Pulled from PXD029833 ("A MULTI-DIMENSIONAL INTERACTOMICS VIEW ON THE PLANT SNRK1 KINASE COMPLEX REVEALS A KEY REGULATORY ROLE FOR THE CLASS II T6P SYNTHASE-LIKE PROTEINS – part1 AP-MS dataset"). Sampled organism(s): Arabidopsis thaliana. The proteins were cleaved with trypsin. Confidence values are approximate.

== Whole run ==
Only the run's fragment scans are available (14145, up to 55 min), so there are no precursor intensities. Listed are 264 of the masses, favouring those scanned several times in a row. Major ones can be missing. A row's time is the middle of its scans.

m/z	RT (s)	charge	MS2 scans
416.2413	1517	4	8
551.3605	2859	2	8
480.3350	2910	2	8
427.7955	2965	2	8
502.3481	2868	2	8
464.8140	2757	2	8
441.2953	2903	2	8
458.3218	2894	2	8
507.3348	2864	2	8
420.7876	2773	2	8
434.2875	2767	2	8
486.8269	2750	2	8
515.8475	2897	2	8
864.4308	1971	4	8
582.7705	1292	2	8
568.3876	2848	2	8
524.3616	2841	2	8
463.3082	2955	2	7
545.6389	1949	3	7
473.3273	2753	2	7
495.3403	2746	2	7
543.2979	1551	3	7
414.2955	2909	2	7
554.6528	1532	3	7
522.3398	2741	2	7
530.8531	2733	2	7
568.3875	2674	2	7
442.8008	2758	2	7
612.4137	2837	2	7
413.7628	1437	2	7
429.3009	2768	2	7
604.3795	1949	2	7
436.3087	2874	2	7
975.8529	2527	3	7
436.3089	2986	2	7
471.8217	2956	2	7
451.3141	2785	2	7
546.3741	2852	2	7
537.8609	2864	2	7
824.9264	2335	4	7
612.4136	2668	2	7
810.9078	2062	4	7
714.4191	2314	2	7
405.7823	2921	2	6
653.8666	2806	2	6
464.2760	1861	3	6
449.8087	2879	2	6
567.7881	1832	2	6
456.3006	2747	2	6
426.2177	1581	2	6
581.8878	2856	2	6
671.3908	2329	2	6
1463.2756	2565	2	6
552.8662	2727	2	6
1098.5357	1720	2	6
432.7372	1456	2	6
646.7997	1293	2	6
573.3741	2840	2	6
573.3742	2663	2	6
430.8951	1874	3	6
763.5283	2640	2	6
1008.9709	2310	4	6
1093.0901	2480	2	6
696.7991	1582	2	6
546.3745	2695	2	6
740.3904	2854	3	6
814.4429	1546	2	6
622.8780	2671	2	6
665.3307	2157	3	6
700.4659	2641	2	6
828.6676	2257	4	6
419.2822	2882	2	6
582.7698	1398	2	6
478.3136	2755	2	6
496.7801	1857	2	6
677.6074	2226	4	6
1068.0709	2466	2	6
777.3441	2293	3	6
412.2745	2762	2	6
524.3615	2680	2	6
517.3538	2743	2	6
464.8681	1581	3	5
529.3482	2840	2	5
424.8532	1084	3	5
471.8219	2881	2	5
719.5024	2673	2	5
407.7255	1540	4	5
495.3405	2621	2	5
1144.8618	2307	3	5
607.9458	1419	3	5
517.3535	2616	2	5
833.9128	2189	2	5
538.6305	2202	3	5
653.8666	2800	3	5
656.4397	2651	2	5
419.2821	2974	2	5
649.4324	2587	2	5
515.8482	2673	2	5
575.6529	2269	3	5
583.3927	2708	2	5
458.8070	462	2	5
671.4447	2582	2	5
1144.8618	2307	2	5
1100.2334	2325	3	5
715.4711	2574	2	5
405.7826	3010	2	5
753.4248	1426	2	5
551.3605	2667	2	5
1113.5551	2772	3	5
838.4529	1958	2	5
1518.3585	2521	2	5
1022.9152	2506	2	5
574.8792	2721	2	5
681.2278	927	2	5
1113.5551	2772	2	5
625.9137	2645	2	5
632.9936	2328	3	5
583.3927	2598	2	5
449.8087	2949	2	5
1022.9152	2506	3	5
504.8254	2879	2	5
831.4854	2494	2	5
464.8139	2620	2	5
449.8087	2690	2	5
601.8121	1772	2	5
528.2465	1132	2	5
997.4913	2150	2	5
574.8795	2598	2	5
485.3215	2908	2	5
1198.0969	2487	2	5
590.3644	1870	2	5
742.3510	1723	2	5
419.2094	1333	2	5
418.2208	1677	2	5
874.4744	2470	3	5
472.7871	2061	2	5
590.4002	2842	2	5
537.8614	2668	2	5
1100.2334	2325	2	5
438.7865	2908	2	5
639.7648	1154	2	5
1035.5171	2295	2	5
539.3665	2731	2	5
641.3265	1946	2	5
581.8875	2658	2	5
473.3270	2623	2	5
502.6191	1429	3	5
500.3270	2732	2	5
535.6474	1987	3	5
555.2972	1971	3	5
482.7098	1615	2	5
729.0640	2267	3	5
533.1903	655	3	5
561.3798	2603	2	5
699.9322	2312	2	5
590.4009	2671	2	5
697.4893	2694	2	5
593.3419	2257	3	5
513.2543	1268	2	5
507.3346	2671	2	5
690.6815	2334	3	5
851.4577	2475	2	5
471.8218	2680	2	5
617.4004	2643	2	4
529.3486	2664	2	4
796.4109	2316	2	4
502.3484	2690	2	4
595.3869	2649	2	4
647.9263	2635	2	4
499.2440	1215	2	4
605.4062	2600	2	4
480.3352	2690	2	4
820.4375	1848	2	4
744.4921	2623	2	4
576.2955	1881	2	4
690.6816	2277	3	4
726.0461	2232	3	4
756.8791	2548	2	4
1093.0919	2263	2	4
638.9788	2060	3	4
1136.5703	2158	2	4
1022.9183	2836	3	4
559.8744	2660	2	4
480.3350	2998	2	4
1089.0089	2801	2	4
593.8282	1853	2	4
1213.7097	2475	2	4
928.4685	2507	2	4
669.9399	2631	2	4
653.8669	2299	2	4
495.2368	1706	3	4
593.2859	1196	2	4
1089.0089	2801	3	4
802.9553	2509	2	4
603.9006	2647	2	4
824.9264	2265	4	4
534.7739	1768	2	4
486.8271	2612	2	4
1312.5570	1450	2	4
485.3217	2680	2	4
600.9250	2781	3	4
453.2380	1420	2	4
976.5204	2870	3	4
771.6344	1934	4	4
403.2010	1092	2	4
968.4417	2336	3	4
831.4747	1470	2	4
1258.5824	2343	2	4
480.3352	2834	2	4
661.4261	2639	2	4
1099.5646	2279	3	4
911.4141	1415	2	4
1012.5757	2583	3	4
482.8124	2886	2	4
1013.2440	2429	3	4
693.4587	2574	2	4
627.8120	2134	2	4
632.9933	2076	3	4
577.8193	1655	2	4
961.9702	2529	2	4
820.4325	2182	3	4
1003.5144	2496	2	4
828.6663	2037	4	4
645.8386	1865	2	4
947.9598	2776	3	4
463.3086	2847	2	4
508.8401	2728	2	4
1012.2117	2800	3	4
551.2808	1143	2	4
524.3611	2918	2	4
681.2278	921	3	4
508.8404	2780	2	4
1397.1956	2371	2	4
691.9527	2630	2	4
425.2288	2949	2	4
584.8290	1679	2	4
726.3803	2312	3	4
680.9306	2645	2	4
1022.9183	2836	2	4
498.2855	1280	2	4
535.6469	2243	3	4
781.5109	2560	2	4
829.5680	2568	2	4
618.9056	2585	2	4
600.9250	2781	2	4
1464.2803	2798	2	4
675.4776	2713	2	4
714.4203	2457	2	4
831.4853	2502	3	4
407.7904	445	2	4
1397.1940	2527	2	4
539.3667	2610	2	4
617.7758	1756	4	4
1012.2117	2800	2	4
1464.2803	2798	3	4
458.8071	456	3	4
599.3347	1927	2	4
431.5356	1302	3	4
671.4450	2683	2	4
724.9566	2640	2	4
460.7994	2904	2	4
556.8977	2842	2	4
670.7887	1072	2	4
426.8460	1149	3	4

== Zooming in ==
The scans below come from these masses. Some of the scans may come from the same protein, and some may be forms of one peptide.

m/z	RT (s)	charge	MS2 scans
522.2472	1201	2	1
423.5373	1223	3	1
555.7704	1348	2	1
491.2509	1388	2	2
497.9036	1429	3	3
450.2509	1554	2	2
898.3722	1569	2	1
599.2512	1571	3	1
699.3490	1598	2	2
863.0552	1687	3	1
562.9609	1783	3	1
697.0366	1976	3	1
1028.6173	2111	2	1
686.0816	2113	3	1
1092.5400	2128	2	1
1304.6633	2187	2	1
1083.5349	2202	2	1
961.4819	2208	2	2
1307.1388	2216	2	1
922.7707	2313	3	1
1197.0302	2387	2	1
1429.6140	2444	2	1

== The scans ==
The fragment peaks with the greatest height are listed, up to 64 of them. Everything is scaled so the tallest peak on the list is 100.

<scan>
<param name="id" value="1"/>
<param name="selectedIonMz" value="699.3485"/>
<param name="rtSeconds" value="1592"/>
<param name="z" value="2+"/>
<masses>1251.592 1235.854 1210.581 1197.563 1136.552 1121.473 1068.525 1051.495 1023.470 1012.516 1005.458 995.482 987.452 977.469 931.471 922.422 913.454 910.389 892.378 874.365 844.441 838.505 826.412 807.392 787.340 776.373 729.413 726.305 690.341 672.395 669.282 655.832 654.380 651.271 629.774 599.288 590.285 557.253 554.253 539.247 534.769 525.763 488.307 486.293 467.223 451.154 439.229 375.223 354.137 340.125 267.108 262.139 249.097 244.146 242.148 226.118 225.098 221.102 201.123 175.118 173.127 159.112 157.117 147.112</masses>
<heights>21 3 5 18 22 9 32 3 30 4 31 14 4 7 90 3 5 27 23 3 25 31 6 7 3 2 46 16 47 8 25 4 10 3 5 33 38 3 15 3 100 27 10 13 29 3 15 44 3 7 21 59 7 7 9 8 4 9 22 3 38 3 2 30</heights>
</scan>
Labelled peaks:
y(1)+ 147.112
y(2)+ 262.139
y(3)+ 375.223
y(4)+ 488.307
y(6)+ 672.395
y(7)+ 729.413
y(8)+ 844.441
y(9)+ 931.471
y(10)+ 1068.525
y(10)++ 534.769
y(11)+ 1197.563
y(11)++ 599.288
y(12)++ 655.832
b(2)+ 201.123
b(4)+ 467.223
b(5)+ 554.253
b(6)+ 669.282
b(7)+ 726.305
b(9)+ 910.389
b(10)+ 1023.470
b(11)+ 1136.552
b(12)+ 1251.592
y(6)-H2O+ 654.380
y(9)-H2O+ 913.454
y(10)-NH3+ 1051.495
y(10)-H2O++ 525.763
y(11)-H2O++ 590.285
b(6)-H2O+ 651.271
b(9)-H2O+ 892.378
b(10)-H2O+ 1005.458
a(2)+ 173.127
a(4)+ 439.229
a(10)+ 995.482
precursor-H2O++ 690.341
internal HS 225.098
internal EH-H2O 249.097
internal EH 267.108
internal HSD 340.125
internal EHS 354.137
Putative peptide: SLEHSDGPSILDK (almost certain, 99%)
Protein: Chorismate synthase (CBE1, Q56YR0)

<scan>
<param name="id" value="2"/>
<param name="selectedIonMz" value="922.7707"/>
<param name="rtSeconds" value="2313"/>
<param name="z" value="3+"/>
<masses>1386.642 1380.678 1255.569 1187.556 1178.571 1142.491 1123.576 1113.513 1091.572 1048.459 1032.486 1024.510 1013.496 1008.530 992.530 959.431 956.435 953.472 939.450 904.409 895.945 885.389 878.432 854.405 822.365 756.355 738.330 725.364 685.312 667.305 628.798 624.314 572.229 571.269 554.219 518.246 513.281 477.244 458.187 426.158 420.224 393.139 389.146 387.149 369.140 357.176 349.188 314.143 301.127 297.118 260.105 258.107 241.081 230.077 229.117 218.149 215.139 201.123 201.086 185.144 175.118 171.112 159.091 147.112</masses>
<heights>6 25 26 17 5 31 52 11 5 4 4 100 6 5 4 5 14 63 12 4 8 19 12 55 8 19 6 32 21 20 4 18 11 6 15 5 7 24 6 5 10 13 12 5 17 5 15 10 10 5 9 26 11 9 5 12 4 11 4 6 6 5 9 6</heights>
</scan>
Labelled peaks:
y(1)+ 147.112
y(2)+ 218.149
y(3)+ 349.188
y(4)+ 420.224
y(5)+ 477.244
y(6)+ 624.314
y(7)+ 725.364
y(8)+ 854.405
y(9)+ 953.472
y(10)+ 1024.510
y(11)+ 1123.576
y(13)+ 1380.678
b(3)+ 387.149
b(5)+ 572.229
b(6)+ 685.312
b(7)+ 756.355
b(8)+ 885.389
b(9)+ 956.435
b(11)+ 1142.491
b(12)+ 1255.569
y(2)-NH3+ 201.123
y(20)-H2O++ 1032.486
b(2)-H2O+ 241.081
b(3)-H2O+ 369.140
b(4)-H2O+ 426.158
b(5)-H2O+ 554.219
b(6)-H2O+ 667.305
internal VA 171.112
internal AE 201.086
internal DL 229.117
internal EQ 258.107
internal MQ 260.105
internal QGQ 314.143
internal QEV 357.176
internal MQE 389.146
Putative peptide: EEQGQIAEAADLMQEVAVETFGAMAK (almost certain, 99%)
Protein: 26S proteasome non-ATPase regulatory subunit 12 homolog A (RPN5A, Q9FIB6)

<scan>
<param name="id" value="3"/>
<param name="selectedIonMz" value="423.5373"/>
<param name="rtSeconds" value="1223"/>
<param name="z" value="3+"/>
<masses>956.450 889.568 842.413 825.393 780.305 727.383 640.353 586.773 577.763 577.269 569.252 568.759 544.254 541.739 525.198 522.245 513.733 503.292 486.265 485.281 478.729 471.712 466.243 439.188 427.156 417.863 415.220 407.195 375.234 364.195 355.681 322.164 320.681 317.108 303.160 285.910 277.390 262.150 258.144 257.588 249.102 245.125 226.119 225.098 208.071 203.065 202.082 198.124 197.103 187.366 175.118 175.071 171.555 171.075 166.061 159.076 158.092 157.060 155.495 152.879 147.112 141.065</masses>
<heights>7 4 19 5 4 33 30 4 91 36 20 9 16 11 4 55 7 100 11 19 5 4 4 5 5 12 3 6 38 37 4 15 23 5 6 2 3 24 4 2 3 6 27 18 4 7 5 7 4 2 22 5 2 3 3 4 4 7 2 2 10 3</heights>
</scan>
Labelled peaks:
y(1)+ 175.118
y(2)+ 262.150
y(3)+ 375.234
y(4)+ 503.292
y(5)+ 640.353
y(5)++ 320.681
y(6)+ 727.383
y(6)++ 364.195
y(7)+ 842.413
y(8)+ 956.450
y(8)++ 478.729
y(9)++ 522.245
b(2)+ 226.119
y(1)-NH3+ 158.092
y(2)-NH3+ 245.125
y(4)-H2O+ 485.281
y(4)-NH3+ 486.265
y(6)-NH3++ 355.681
y(9)-NH3++ 513.733
y(10)-H2O++ 577.269
y(10)-NH3++ 577.763
b(5)-NH3+ 525.198
a(2)+ 198.124
precursor-NH3+++ 417.863
internal DS-CO 175.071
internal SH-CO 197.103
internal SN 202.082
internal DS 203.065
internal SH 225.098
internal SND 317.108
internal SHQL 466.243
Putative peptide: PQSNDSHQLSR (almost certain, 99%)
Protein: Chorismate synthase (CBE1, Q56YR0)

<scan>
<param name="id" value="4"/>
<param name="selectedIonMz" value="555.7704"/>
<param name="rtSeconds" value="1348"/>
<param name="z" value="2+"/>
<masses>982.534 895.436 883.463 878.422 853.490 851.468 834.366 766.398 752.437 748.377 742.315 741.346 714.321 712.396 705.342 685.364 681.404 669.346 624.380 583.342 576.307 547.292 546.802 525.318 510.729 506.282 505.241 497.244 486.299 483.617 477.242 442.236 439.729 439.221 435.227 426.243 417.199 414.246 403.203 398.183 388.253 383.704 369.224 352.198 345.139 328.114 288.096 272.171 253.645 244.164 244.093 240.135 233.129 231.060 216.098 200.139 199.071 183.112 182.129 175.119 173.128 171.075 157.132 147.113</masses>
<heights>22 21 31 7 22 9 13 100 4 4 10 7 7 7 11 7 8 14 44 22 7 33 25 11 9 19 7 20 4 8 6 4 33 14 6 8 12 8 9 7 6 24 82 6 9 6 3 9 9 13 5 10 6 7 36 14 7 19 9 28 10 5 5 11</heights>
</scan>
Labelled peaks:
y(1)+ 175.119
y(2)+ 272.171
y(3)+ 369.224
y(4)+ 506.282
y(4)++ 253.645
y(5)+ 669.346
y(6)+ 766.398
y(6)++ 383.704
y(7)+ 895.436
y(8)++ 505.241
b(2)+ 216.098
b(3)+ 345.139
b(6)+ 742.315
y(3)-NH3+ 352.198
y(7)-NH3+ 878.422
y(7)-H2O++ 439.221
b(2)-NH3+ 199.071
b(3)-NH3+ 328.114
a(6)+ 714.321
internal NE 244.093
internal PYH 398.183
Putative peptide: TNEPYHPPR (almost certain, 99%)
Protein: Chorismate synthase (CBE1, Q56YR0)

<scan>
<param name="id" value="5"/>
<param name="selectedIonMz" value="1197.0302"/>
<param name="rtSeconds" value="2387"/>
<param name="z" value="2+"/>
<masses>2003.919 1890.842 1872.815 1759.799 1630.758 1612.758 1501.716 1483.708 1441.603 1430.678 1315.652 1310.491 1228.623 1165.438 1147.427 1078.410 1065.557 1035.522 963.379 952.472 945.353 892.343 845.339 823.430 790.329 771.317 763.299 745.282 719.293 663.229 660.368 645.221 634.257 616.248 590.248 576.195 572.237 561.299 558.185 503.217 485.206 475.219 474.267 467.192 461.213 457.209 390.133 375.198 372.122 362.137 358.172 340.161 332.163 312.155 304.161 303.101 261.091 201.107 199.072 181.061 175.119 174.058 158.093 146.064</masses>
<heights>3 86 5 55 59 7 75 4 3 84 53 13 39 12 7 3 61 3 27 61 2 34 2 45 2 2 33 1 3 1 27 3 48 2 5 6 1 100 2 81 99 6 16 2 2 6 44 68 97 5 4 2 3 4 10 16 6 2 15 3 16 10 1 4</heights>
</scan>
Labelled peaks:
y(1)+ 175.119
y(2)+ 304.161
y(3)+ 375.198
y(4)+ 474.267
y(5)+ 561.299
y(6)+ 660.368
y(7)+ 823.430
y(8)+ 952.472
y(9)+ 1065.557
y(10)+ 1228.623
y(11)+ 1315.652
y(12)+ 1430.678
y(13)+ 1501.716
y(14)+ 1630.758
y(15)+ 1759.799
y(16)+ 1890.842
y(17)+ 2003.919
b(1)+ 174.058
b(2)+ 303.101
b(3)+ 390.133
b(4)+ 503.217
b(5)+ 634.257
b(6)+ 763.299
b(7)+ 892.343
b(8)+ 963.379
b(9)+ 1078.410
b(10)+ 1165.438
y(1)-NH3+ 158.093
y(3)-NH3+ 358.172
y(13)-H2O+ 1483.708
y(14)-H2O+ 1612.758
y(16)-H2O+ 1872.815
b(3)-H2O+ 372.122
b(4)-H2O+ 485.206
b(5)-H2O+ 616.248
b(6)-H2O+ 745.282
b(10)-H2O+ 1147.427
b(11)-H2O+ 1310.491
a(1)+ 146.064
a(3)+ 362.137
a(4)+ 475.219
internal ME 261.091
internal SIM 332.163
Putative peptide: [Acetyl]-MESIMEEADSYIEYVSVAER (almost certain, 99%)
Protein: DEAD-box ATP-dependent RNA helicase 35 (RH35, Q9LU46)

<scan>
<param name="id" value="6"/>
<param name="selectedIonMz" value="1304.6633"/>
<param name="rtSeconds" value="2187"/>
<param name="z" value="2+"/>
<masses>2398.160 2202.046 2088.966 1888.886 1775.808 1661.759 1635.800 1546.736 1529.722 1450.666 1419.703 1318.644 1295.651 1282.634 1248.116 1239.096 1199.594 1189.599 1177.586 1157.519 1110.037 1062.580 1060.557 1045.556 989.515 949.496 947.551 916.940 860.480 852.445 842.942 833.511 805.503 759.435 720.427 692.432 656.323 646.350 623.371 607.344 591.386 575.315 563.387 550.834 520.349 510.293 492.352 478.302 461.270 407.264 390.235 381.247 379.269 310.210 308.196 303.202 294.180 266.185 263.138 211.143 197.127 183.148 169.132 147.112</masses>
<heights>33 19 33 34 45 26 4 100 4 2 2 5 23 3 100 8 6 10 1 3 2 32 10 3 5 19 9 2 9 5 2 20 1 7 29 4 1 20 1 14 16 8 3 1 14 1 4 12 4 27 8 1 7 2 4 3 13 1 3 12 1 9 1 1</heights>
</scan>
Labelled peaks:
y(1)+ 147.112
y(3)+ 303.202
y(4)+ 390.235
y(5)+ 461.270
y(6)+ 575.315
y(7)+ 646.350
y(8)+ 759.435
y(9)+ 860.480
y(10)+ 989.515
y(11)+ 1060.557
y(12)+ 1189.599
y(13)+ 1318.644
y(15)+ 1546.736
y(16)+ 1661.759
y(17)+ 1775.808
y(18)+ 1888.886
y(20)+ 2088.966
y(21)+ 2202.046
y(23)+ 2398.160
y(23)++ 1199.594
y(24)++ 1248.116
b(2)+ 211.143
b(3)+ 308.196
b(4)+ 407.264
b(5)+ 520.349
b(6)+ 591.386
b(7)+ 720.427
b(8)+ 833.511
b(9)+ 947.551
b(10)+ 1062.580
b(13)+ 1419.703
y(15)-NH3+ 1529.722
b(10)-NH3+ 1045.556
a(2)+ 183.148
a(4)+ 379.269
a(5)+ 492.352
a(6)+ 563.387
a(7)+ 692.432
precursor-H2O++ 1295.651
internal PV-CO 169.132
internal PV 197.127
internal PPV 294.180
internal PVL 310.210
internal PVLA 381.247
internal PPVLA 478.302
internal PVLAE 510.293
internal PPVLAE 607.344
internal PVLAEL 623.371
Putative peptide: IPPVLAELNDPMEEAETIANASGVK (almost certain, 99%)
Protein: DEAD-box ATP-dependent RNA helicase 35 (RH35, Q9LU46)

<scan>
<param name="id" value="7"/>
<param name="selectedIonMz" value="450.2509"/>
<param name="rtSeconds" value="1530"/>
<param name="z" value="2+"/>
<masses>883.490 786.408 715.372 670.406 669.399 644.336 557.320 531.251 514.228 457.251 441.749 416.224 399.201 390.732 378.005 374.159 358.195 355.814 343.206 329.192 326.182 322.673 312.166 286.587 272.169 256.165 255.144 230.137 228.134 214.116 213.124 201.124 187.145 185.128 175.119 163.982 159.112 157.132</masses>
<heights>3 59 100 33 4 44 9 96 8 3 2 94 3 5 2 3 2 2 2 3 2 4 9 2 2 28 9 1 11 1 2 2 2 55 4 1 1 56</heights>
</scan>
Labelled peaks:
y(1)+ 175.119
y(2)+ 272.169
y(3)+ 329.192
y(4)+ 416.224
y(5)+ 531.251
y(6)+ 644.336
y(6)++ 322.673
y(7)+ 715.372
y(8)+ 786.408
b(2)+ 185.128
b(3)+ 256.165
y(2)-NH3+ 255.144
y(3)-NH3+ 312.166
y(4)-NH3+ 399.201
y(5)-NH3+ 514.228
a(2)+ 157.132
Putative peptide: LAALN[Deamidated]SGPR (almost certain, 99%)
Protein: Chorismate synthase (CBE1, Q56YR0)

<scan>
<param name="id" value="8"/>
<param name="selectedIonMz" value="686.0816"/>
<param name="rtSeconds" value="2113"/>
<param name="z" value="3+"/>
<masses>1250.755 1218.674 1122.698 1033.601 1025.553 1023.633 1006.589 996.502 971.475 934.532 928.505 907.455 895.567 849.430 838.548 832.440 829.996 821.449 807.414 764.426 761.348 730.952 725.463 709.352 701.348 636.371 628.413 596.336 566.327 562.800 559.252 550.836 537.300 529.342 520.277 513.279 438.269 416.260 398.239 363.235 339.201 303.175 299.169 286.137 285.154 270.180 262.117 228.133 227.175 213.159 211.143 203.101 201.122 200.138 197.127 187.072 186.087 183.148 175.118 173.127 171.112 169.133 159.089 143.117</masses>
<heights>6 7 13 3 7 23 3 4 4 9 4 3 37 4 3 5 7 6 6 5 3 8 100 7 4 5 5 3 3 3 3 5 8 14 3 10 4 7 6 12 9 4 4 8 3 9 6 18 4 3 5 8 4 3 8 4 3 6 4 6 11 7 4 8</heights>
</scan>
Labelled peaks:
y(1)+ 175.118
y(3)+ 303.175
y(4)+ 416.260
y(5)+ 529.342
y(6)+ 628.413
y(7)+ 725.463
y(7)++ 363.235
y(8)+ 838.548
y(9)+ 895.567
y(10)+ 1023.633
y(11)+ 1122.698
y(12)+ 1250.755
y(14)++ 730.952
y(16)++ 829.996
b(2)+ 171.112
b(3)+ 270.180
b(4)+ 398.239
b(6)+ 596.336
b(9)+ 934.532
b(10)+ 1033.601
b(12)+ 1218.674
y(10)-NH3+ 1006.589
a(2)+ 143.117
internal PV-CO 169.133
internal PI-CO 183.148
internal QG 186.087
internal PV 197.127
internal VQ-CO 200.138
internal PI 211.143
internal IV 213.159
internal IL 227.175
internal VQ 228.133
internal VQG 285.154
internal QGL 299.169
internal PIQ 339.201
internal IVQP 438.269
internal PTPIQ 537.300
internal PIQVQ 566.327
internal PTPIQV 636.371
Putative peptide: GIVQPTPIQVQGLPVILAGR (almost certain, 99%)
Protein: DEAD-box ATP-dependent RNA helicase 35 (RH35, Q9LU46)

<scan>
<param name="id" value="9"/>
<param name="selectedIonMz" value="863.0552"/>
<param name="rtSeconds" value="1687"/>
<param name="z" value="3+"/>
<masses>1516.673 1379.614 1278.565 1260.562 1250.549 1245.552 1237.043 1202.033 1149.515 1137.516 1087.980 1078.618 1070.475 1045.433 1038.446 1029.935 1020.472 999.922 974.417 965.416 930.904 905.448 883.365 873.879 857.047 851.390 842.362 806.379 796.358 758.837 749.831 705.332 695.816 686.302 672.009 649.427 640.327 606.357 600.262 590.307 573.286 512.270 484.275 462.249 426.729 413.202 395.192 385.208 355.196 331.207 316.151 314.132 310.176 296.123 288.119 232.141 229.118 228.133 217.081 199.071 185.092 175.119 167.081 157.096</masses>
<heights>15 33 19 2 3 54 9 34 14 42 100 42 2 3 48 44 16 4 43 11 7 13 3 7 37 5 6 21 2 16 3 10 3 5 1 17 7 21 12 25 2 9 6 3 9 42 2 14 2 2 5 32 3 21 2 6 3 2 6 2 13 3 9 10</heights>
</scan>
Labelled peaks:
y(1)+ 175.119
y(2)+ 232.141
y(3)+ 331.207
y(4)+ 462.249
y(5)+ 590.307
y(6)+ 705.332
y(7)+ 806.379
y(8)+ 905.448
y(9)+ 1020.472
y(10)+ 1149.515
y(11)+ 1278.565
y(12)+ 1379.614
y(13)+ 1516.673
y(13)++ 758.837
y(15)++ 873.879
y(16)++ 930.904
y(17)++ 974.417
y(18)++ 1038.446
y(19)++ 1087.980
y(20)++ 1137.516
y(21)++ 1202.033
y(22)++ 1245.552
b(2)+ 185.092
b(3)+ 314.132
b(4)+ 413.202
b(5)+ 512.270
b(6)+ 640.327
y(13)-H2O++ 749.831
y(17)-H2O++ 965.416
y(18)-NH3++ 1029.935
y(22)-NH3++ 1237.043
b(2)-H2O+ 167.081
b(3)-H2O+ 296.123
b(4)-H2O+ 395.192
a(2)+ 157.096
a(4)+ 385.208
a(5)+ 484.275
precursor-H2O+++ 857.047
internal SE-H2O 199.071
internal SE 217.081
internal VQ 228.133
internal EV 229.118
internal SEV 316.151
Putative peptide: PSEVVQSNTEHTEEDVTDQMVGR (almost certain, 99%)
Protein: Mal d 1-associated protein (C24_LOCUS9888, A0A5S9X4G4)

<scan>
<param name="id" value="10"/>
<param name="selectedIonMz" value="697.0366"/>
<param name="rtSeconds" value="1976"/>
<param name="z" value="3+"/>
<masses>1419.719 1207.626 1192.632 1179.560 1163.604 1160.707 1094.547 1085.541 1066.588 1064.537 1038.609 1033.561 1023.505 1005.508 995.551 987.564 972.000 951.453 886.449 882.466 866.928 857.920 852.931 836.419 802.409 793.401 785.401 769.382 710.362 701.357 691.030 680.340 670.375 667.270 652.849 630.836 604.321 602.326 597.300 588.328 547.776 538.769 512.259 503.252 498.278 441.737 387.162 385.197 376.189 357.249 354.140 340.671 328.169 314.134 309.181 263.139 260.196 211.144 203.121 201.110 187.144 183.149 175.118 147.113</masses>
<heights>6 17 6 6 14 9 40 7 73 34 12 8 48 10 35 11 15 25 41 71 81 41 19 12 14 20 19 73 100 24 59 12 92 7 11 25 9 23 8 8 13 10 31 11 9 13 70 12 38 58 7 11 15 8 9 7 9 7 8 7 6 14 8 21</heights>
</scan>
Labelled peaks:
y(1)+ 147.113
y(2)+ 260.196
y(3)+ 357.249
y(6)+ 670.375
y(7)+ 785.401
y(8)+ 886.449
y(9)+ 1023.505
y(9)++ 512.259
y(10)+ 1094.547
y(10)++ 547.776
y(11)+ 1207.626
y(11)++ 604.321
b(3)+ 387.162
b(5)+ 597.300
b(7)+ 769.382
b(7)++ 385.197
b(8)+ 882.466
b(8)++ 441.737
b(9)+ 995.551
b(9)++ 498.278
b(10)+ 1066.588
b(11)++ 602.326
b(12)++ 652.849
b(13)+ 1419.719
b(13)++ 710.362
b(15)++ 802.409
b(16)++ 866.928
b(18)++ 972.000
y(9)-H2O++ 503.252
y(10)-H2O++ 538.769
b(6)-H2O+ 680.340
b(6)-H2O++ 340.671
b(7)-H2O++ 376.189
b(13)-H2O++ 701.357
b(15)-H2O++ 793.401
b(16)-H2O++ 857.920
precursor-H2O+++ 691.030
internal PL-CO 183.149
internal PL 211.144
internal TDP 314.134
internal HTD 354.140
Putative peptide: RDDPLTAIIAHTDPSEPLK (almost certain, 99%)
Protein: Uncharacterized zinc finger CCHC domain-containing protein At4g19190 (At4g19190, Q8VZ67)

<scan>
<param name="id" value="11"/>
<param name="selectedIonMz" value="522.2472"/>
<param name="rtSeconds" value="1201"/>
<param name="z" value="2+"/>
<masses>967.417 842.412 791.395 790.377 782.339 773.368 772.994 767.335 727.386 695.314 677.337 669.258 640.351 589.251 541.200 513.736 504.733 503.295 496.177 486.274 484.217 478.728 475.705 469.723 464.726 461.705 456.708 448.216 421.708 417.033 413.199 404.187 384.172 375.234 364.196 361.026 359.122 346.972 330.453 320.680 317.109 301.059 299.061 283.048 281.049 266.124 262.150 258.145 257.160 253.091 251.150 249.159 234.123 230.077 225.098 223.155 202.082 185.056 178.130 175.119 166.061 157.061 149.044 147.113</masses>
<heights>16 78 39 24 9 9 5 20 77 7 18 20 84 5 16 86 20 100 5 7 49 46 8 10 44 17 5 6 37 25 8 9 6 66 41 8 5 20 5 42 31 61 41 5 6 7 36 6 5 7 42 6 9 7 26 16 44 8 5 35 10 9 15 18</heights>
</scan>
Compared with scan 3, this peptide measures about 225.11 Da lighter. Recurring here: scan 3's y(3)+, y(4)+, y(5)+, y(5)++, y(6)+, y(6)++, y(7)+ and y(8)++.
Labelled peaks:
y(1)+ 175.119
y(2)+ 262.150
y(3)+ 375.234
y(4)+ 503.295
y(5)+ 640.351
y(5)++ 320.680
y(6)+ 727.386
y(6)++ 364.196
y(7)+ 842.412
y(7)++ 421.708
y(8)++ 478.728
b(2)+ 202.082
b(3)+ 317.109
b(5)+ 541.200
b(6)+ 669.258
b(7)+ 782.339
y(7)-NH3++ 413.199
y(8)-H2O++ 469.723
b(2)-NH3+ 185.056
precursor-NH3++ 513.736
internal SH 225.098
internal ND 230.077
internal HQ 266.124
Putative peptide: SNDSHQLSR (almost certain, 99%)
Protein: Chorismate synthase (CBE1, Q56YR0)

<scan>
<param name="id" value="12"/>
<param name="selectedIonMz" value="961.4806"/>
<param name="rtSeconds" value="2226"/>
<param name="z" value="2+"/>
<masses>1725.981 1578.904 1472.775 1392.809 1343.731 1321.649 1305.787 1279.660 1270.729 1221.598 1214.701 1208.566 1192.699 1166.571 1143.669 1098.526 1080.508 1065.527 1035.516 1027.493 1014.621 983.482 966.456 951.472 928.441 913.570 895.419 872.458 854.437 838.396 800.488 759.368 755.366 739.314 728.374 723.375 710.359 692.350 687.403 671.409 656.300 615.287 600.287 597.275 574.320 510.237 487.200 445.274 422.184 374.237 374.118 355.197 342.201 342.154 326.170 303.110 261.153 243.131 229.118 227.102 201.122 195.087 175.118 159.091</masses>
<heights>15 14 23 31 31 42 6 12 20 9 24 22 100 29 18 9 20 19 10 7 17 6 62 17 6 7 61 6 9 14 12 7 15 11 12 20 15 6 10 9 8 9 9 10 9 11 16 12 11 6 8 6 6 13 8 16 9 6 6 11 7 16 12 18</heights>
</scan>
Labelled peaks:
y(2)+ 261.153
y(3)+ 374.237
y(4)+ 445.274
y(5)+ 574.320
y(6)+ 687.403
y(7)+ 800.488
y(8)+ 913.570
y(9)+ 1014.621
y(10)+ 1143.669
y(11)+ 1214.701
y(12)+ 1343.731
y(13)+ 1472.775
b(3)+ 303.110
y(13)-NH3++ 728.374
Putative peptide: MGNFEEAETLLLEALNK (almost certain, 99%)
Protein: Coatomer subunit epsilon-1 (At1g30630, Q9SA78)

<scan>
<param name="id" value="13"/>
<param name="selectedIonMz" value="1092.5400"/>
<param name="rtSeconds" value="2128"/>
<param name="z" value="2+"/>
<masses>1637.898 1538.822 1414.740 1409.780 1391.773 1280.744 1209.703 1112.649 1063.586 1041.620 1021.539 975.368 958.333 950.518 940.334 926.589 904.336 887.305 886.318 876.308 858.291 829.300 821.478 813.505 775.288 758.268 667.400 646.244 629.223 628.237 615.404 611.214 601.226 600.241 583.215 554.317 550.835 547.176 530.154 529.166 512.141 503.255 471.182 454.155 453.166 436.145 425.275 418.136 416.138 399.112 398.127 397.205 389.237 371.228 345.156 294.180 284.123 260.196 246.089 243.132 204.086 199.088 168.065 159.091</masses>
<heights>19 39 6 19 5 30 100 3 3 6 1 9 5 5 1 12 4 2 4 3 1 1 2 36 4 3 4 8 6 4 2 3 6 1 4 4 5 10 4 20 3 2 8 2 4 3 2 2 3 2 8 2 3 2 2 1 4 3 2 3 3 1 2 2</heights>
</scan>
Labelled peaks:
y(2)+ 260.196
y(3)+ 389.237
y(5)+ 615.404
y(7)+ 813.505
y(8)+ 926.589
y(9)+ 1041.620
y(10)+ 1112.649
y(11)+ 1209.703
y(12)+ 1280.744
y(13)+ 1409.780
y(14)+ 1538.822
y(15)+ 1637.898
b(4)+ 416.138
b(5)+ 547.176
b(6)+ 646.244
b(7)+ 775.288
b(8)+ 904.336
b(9)+ 975.368
y(3)-H2O+ 371.228
y(13)-H2O+ 1391.773
b(4)-H2O+ 398.127
b(4)-NH3+ 399.112
b(5)-H2O+ 529.166
b(5)-NH3+ 530.154
b(6)-H2O+ 628.237
b(6)-NH3+ 629.223
b(7)-NH3+ 758.268
b(8)-H2O+ 886.318
b(8)-NH3+ 887.305
b(9)-NH3+ 958.333
internal LE 243.132
internal NM 246.089
internal PAD 284.123
internal NMV 345.156
internal PADI 397.205
internal GDNM 418.136
internal IPTL 425.275
internal PTLLE 554.317
internal PTLLEL 667.400
Putative peptide: EGDNMVEEAPADIPTLLELK (almost certain, 99%)
Protein: 26S proteasome non-ATPase regulatory subunit 12 homolog A (RPN5A, Q9FIB6)

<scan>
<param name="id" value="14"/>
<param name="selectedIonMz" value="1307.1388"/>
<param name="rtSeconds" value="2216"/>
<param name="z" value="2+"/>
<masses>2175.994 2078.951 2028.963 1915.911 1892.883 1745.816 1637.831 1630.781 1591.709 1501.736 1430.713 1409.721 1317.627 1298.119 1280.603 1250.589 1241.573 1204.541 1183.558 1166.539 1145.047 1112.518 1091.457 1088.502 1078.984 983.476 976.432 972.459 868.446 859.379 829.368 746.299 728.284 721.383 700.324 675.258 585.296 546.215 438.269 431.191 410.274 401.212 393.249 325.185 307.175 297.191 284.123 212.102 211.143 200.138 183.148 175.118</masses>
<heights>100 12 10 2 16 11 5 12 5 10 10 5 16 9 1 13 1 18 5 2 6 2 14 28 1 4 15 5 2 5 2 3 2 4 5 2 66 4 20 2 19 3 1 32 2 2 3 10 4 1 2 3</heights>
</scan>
Labelled peaks:
y(1)+ 175.118
y(3)+ 401.212
y(5)+ 585.296
y(6)+ 700.324
y(7)+ 829.368
y(8)+ 976.432
y(9)+ 1091.457
y(10)+ 1204.541
y(11)+ 1317.627
y(12)+ 1430.713
y(13)+ 1501.736
y(14)+ 1630.781
y(15)+ 1745.816
y(16)+ 1892.883
y(18)+ 2078.951
y(19)+ 2175.994
y(19)++ 1088.502
y(20)++ 1145.047
y(22)++ 1250.589
b(2)+ 211.143
b(3)+ 325.185
b(4)+ 438.269
b(7)+ 721.383
b(8)+ 868.446
b(9)+ 983.476
b(10)+ 1112.518
b(11)+ 1183.558
b(13)+ 1409.721
b(15)+ 1637.831
b(18)+ 2028.963
b(3)-H2O+ 307.175
b(11)-NH3+ 1166.539
a(2)+ 183.148
a(3)+ 297.191
a(4)+ 410.274
precursor-H2O++ 1298.119
internal PN 212.102
internal PGE 284.123
internal PGEF 431.191
internal PGEFD 546.215
internal PGEFDE 675.258
Putative peptide: LPNLPGEFDEALLLDFEDPSPER (almost certain, 99%)
Protein: Chorismate synthase (CBE1, Q56YR0)

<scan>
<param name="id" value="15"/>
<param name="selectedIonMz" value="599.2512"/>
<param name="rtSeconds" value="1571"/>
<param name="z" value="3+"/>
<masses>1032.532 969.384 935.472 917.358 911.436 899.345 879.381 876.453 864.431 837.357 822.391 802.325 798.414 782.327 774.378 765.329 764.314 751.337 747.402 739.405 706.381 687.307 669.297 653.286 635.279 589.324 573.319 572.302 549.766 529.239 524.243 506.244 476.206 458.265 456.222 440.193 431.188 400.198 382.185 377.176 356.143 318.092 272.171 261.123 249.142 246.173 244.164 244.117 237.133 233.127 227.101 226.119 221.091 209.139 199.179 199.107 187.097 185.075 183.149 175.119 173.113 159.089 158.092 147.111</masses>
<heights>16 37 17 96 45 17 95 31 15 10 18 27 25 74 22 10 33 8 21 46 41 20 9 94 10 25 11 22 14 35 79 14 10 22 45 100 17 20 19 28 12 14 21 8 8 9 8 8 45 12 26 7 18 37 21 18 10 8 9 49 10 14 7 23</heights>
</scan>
Labelled peaks:
y(1)+ 175.119
y(3)+ 377.176
y(4)+ 524.243
y(5)+ 653.286
y(6)+ 782.327
y(7)+ 879.381
y(7)++ 440.193
b(2)+ 237.133
b(3)+ 400.198
b(4)+ 529.239
b(6)+ 687.307
b(7)+ 802.325
b(8)+ 917.358
y(1)-NH3+ 158.092
y(5)-H2O+ 635.279
y(6)-H2O+ 764.314
y(7)-H2O++ 431.188
b(3)-H2O+ 382.185
b(6)-H2O+ 669.297
b(8)-H2O+ 899.345
a(2)+ 209.139
internal PE-CO 199.107
internal PE 227.101
internal SDD 318.092
internal PEE 356.143
Putative peptide: HVYEASDDPEEFSDR (almost certain, 99%)
Protein: Uncharacterized zinc finger CCHC domain-containing protein At4g19190 (At4g19190, Q8VZ67)

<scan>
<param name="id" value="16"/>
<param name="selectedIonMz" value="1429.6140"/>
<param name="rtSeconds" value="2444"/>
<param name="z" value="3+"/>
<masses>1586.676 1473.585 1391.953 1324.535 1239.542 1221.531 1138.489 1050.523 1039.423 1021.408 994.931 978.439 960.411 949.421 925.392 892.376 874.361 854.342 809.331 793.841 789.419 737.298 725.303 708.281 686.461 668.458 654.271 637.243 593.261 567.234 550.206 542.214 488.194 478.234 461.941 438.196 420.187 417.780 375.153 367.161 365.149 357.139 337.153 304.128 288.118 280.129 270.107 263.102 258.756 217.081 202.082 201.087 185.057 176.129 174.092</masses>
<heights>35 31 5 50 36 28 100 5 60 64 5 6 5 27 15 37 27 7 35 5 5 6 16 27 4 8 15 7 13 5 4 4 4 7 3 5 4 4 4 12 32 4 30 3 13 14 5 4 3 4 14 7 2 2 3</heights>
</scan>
Labelled peaks: no assignments
Putative peptide: no confident match

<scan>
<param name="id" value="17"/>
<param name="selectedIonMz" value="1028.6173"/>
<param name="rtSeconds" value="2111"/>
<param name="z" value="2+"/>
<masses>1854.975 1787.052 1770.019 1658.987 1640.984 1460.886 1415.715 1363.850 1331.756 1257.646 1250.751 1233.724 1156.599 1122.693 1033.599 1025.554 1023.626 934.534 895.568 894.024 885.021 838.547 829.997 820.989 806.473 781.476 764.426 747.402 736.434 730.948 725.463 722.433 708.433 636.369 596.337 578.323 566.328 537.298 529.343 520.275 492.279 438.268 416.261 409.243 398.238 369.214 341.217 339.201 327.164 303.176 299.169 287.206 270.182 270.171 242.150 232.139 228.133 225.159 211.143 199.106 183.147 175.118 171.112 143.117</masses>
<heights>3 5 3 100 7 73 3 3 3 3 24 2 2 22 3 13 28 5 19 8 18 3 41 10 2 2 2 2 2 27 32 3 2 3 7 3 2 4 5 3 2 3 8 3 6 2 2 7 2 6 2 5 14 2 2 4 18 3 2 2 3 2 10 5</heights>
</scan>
Same neutral mass as scan 8, at another charge and at about the same time. Recurring here: scan 8's y(7)+, y(8)+, y(9)+, y(10)+, y(11)+, y(12)+, y(14)++ and y(16)++.
Labelled peaks:
y(1)+ 175.118
y(2)+ 232.139
y(3)+ 303.176
y(4)+ 416.261
y(5)+ 529.343
y(7)+ 725.463
y(8)+ 838.547
y(9)+ 895.568
y(10)+ 1023.626
y(11)+ 1122.693
y(12)+ 1250.751
y(14)+ 1460.886
y(14)++ 730.948
y(15)++ 781.476
y(16)+ 1658.987
y(16)++ 829.997
y(17)+ 1787.052
y(17)++ 894.024
b(2)+ 171.112
b(3)+ 270.182
b(4)+ 398.238
b(6)+ 596.337
b(8)+ 806.473
b(9)+ 934.534
b(10)+ 1033.599
b(13)+ 1331.756
y(7)-NH3+ 708.433
y(12)-NH3+ 1233.724
y(14)-NH3++ 722.433
y(16)-H2O++ 820.989
y(17)-NH3+ 1770.019
y(17)-H2O++ 885.021
b(6)-H2O+ 578.323
a(2)+ 143.117
internal PI-CO 183.147
internal PT 199.106
internal PI 211.143
internal VQ 228.133
internal IQ 242.150
internal QGL 299.169
internal QPT 327.164
internal PIQ 339.201
internal IVQ 341.217
internal PTPI 409.243
internal IVQP 438.268
internal PTPIQ 537.298
internal PIQVQ 566.328
internal PTPIQV 636.369
Putative peptide: GIVQPTPIQVQGLPVILAGR (almost certain, 99%)
Protein: DEAD-box ATP-dependent RNA helicase 35 (RH35, Q9LU46)

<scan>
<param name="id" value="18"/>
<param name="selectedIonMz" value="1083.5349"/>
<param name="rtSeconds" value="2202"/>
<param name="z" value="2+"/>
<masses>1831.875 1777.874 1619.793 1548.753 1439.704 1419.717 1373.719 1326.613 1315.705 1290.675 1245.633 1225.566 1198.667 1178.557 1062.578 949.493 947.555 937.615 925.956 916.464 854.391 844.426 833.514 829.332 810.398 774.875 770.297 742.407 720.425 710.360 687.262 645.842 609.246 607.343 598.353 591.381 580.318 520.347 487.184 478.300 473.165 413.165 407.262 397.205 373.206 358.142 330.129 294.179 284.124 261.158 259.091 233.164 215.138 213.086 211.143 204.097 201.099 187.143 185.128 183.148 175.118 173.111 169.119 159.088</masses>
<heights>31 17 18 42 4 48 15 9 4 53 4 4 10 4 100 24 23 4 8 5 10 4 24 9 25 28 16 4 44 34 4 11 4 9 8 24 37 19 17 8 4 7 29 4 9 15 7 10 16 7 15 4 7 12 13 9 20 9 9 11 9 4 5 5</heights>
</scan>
Against scan 6, this peptide measures about 442.26 Da lighter. Recurring here: scan 6's b(4)+, b(5)+, b(6)+, b(7)+, b(8)+, b(9)+, b(10)+ and b(13)+. Shifted by that mass: scan 6's y(7)+ to 204.097 (y(2)+ here).
Labelled peaks:
y(2)+ 204.097
b(2)+ 211.143
b(4)+ 407.262
b(5)+ 520.347
b(6)+ 591.381
b(7)+ 720.425
b(8)+ 833.514
b(9)+ 947.555
b(10)+ 1062.578
b(12)+ 1290.675
b(13)+ 1419.717
b(14)+ 1548.753
b(15)+ 1619.793
b(17)-H2O+ 1831.875
a(2)+ 183.148
internal LA 185.128
internal TI-CO 187.143
internal DP 213.086
internal TI 215.138
internal EE 259.091
internal PPV 294.179
internal EEA 330.129
internal PME 358.142
internal DPME 473.165
internal PPVLA 478.300
internal PMEE 487.184
internal PPVLAE 607.343
internal PMEEAE 687.262
Putative peptide: IPPVLAELNDPMEEAETIAN (highly likely, 85%); PIPVLAELNDPMEEAETIAN (less likely, 10%)
Two adjacent residues could be the other way round.
Protein: DEAD-box ATP-dependent RNA helicase 35 (RH35, Q9LU46)

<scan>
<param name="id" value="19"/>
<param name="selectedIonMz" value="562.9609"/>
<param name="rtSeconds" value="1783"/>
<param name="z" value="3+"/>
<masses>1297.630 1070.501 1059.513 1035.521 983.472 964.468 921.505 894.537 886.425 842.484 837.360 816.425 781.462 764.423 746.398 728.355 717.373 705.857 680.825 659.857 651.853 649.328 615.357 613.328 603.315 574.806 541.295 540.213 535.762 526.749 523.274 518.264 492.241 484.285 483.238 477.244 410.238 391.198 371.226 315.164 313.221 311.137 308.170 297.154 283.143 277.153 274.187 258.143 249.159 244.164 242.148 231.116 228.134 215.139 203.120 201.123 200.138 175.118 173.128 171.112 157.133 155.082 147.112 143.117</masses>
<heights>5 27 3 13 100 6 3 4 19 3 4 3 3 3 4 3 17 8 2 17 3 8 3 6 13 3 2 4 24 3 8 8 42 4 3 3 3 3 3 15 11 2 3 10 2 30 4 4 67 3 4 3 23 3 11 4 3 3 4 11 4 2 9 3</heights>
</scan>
Labelled peaks:
y(1)+ 147.112
y(4)+ 484.285
y(5)+ 613.328
y(6)+ 728.355
y(8)+ 886.425
y(9)+ 983.472
y(9)++ 492.241
y(10)+ 1070.501
y(10)++ 535.762
y(13)+ 1297.630
y(14)++ 705.857
b(2)+ 277.153
y(9)-H2O++ 483.238
y(10)-H2O++ 526.749
a(2)+ 249.159
internal IG-CO 143.117
internal PG 155.082
internal IG 171.112
internal LS-CO 173.128
internal LS 201.123
internal IGG 228.134
internal GLS 258.143
internal GGLS 315.164
internal YIGG 391.198
Putative peptide: LYIGGLSPGTDEHSLK (almost certain, 99%)
Protein: Small ribosomal subunit protein uS19m (RPS19, P39697)

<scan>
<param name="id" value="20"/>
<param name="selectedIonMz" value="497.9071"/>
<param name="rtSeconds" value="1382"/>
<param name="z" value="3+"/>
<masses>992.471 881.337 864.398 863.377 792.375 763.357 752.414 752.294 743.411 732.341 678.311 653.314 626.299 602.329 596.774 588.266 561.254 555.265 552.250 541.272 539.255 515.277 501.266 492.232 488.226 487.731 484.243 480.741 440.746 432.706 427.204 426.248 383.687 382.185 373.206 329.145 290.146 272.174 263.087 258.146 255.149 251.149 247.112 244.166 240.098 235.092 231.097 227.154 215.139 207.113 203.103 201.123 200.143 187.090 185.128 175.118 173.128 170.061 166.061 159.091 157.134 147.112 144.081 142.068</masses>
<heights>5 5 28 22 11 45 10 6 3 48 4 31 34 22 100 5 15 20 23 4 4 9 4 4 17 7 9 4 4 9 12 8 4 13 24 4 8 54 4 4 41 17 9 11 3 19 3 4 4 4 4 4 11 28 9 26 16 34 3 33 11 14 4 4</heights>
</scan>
Labelled peaks:
y(1)+ 175.118
y(2)+ 290.146
y(3)+ 427.204
y(4)+ 555.265
y(5)+ 626.299
y(6)+ 763.357
y(6)++ 382.185
y(7)+ 864.398
y(7)++ 432.706
y(8)+ 992.471
y(9)++ 561.254
y(10)++ 596.774
y(11)++ 653.314
y(8)-H2O++ 487.731
y(8)-NH3++ 488.226
y(9)-H2O++ 552.250
y(10)-NH3++ 588.266
a(2)+ 272.174
precursor-NH3+++ 492.232
internal IA-CO 157.134
internal IA 185.128
internal AEQ 329.145
imm W 159.091
Putative peptide: WIAEQTHAQHDR (almost certain, 99%)
Protein: Uncharacterized zinc finger CCHC domain-containing protein At4g19190 (At4g19190, Q8VZ67)

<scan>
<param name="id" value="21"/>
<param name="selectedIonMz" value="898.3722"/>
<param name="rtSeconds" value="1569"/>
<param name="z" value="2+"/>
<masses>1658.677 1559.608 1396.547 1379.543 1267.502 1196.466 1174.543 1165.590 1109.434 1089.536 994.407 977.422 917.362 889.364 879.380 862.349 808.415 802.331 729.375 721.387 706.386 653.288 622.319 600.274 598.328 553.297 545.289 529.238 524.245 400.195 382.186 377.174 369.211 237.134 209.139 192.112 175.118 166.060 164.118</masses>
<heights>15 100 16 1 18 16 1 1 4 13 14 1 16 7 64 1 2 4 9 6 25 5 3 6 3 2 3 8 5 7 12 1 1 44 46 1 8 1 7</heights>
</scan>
The same neutral mass as scan 15, in a different charge state and at about the same time. Shared peaks include scan 15's b(4)+, b(7)+, b(8)+, y(1)+, y(3)+, y(4)+, y(5)+ and y(7)+.
Labelled peaks:
y(1)+ 175.118
y(3)+ 377.174
y(4)+ 524.245
y(5)+ 653.288
y(7)+ 879.380
y(8)+ 994.407
y(9)+ 1109.434
y(10)+ 1196.466
y(11)+ 1267.502
y(12)+ 1396.547
y(13)+ 1559.608
y(14)+ 1658.677
b(2)+ 237.134
b(3)+ 400.195
b(4)+ 529.238
b(5)+ 600.274
b(7)+ 802.331
b(8)+ 917.362
y(7)-NH3+ 862.349
b(3)-H2O+ 382.186
a(2)+ 209.139
precursor-H2O++ 889.364
Putative peptide: HVYEASDDPEEFSDR (almost certain, 99%)
Protein: Uncharacterized zinc finger CCHC domain-containing protein At4g19190 (At4g19190, Q8VZ67)

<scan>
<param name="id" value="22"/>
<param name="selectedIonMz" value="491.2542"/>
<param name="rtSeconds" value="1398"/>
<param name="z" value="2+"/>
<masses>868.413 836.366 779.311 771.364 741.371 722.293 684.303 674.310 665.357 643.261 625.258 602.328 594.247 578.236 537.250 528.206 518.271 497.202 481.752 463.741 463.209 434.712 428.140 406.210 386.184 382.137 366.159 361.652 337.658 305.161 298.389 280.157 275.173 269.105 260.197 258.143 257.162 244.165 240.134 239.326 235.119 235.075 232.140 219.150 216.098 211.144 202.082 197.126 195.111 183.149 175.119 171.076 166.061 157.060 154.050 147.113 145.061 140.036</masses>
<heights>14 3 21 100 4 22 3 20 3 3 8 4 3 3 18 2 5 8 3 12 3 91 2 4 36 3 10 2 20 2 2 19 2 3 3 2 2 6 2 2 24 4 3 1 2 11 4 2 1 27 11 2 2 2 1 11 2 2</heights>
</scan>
Labelled peaks:
y(1)+ 147.113
y(2)+ 275.173
y(3)+ 406.210
y(4)+ 537.250
y(5)+ 674.310
y(5)++ 337.658
y(6)+ 771.364
y(6)++ 386.184
y(7)+ 868.413
y(7)++ 434.712
b(2)+ 211.144
y(2)-H2O+ 257.162
y(2)-NH3+ 258.143
a(2)+ 183.149
internal PP 195.111
internal PH 235.119
internal HM 269.105
internal PHM 366.159
internal PPHM 463.209
internal PHMM 497.202
internal HMMQ 528.206
internal PPHMM 594.247
internal PHMMQ 625.258
Putative peptide: LPPHMMQK (almost certain, 99%)
Protein: Chorismate synthase (CBE1, Q56YR0)

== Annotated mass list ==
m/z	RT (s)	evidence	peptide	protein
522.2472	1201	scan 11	SNDSHQLSR	CBE1
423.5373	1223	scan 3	PQSNDSHQLSR	CBE1
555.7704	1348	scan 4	TNEPYHPPR	CBE1
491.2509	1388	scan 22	LPPHMMQK	CBE1
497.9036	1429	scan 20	WIAEQTHAQHDR	At4g19190
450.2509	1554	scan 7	LAALN[Deamidated]SGPR	CBE1
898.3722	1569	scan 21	HVYEASDDPEEFSDR	At4g19190
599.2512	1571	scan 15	HVYEASDDPEEFSDR	At4g19190
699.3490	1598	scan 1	SLEHSDGPSILDK	CBE1
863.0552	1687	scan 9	PSEVVQSNTEHTEEDVTDQMVGR	Mal d 1-associated protein (A0A5S9X4G4)
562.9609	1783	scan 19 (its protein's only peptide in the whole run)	LYIGGLSPGTDEHSLK	RPS19 (rests on one peptide)
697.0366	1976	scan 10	RDDPLTAIIAHTDPSEPLK	At4g19190
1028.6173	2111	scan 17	GIVQPTPIQVQGLPVILAGR	RH35
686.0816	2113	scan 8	GIVQPTPIQVQGLPVILAGR	RH35
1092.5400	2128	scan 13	EGDNMVEEAPADIPTLLELK	RPN5A
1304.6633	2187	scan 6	IPPVLAELNDPMEEAETIANASGVK	RH35
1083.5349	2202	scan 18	IPPVLAELNDPMEEAETIAN	RH35
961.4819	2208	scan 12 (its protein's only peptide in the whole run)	MGNFEEAETLLLEALNK	At1g30630 (rests on one peptide)
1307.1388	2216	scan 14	LPNLPGEFDEALLLDFEDPSPER	CBE1
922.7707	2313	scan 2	EEQGQIAEAADLMQEVAVETFGAMAK	RPN5A
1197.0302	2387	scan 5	[Acetyl]-MESIMEEADSYIEYVSVAER	RH35
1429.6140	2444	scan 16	not assigned	-

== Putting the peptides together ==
- Scans 1, 3, 4, 7, 11, 14 and 22: 7 peptides of Chorismate synthase (CBE1, Q56YR0). These scans cover residues 47-69, 171-190, 432-444, 766-774 and 869-876 of its 991 residues.
- Scans 2 and 13: 2 peptides of 26S proteasome non-ATPase regulatory subunit 12 homolog A (RPN5A, Q9FIB6). These scans cover residues 121-146 and 194-213 of its 442 residues.
- Scans 5, 6, 8, 17 and 18: 4 peptides of DEAD-box ATP-dependent RNA helicase 35 (RH35, Q9LU46). These scans cover residues 1-20, 165-184 and 524-548 of its 591 residues.
- Scans 10, 15, 20 and 21: 3 peptides of Uncharacterized zinc finger CCHC domain-containing protein At4g19190 (At4g19190, Q8VZ67). These scans cover residues 60-71, 244-262 and 536-550 of its 595 residues.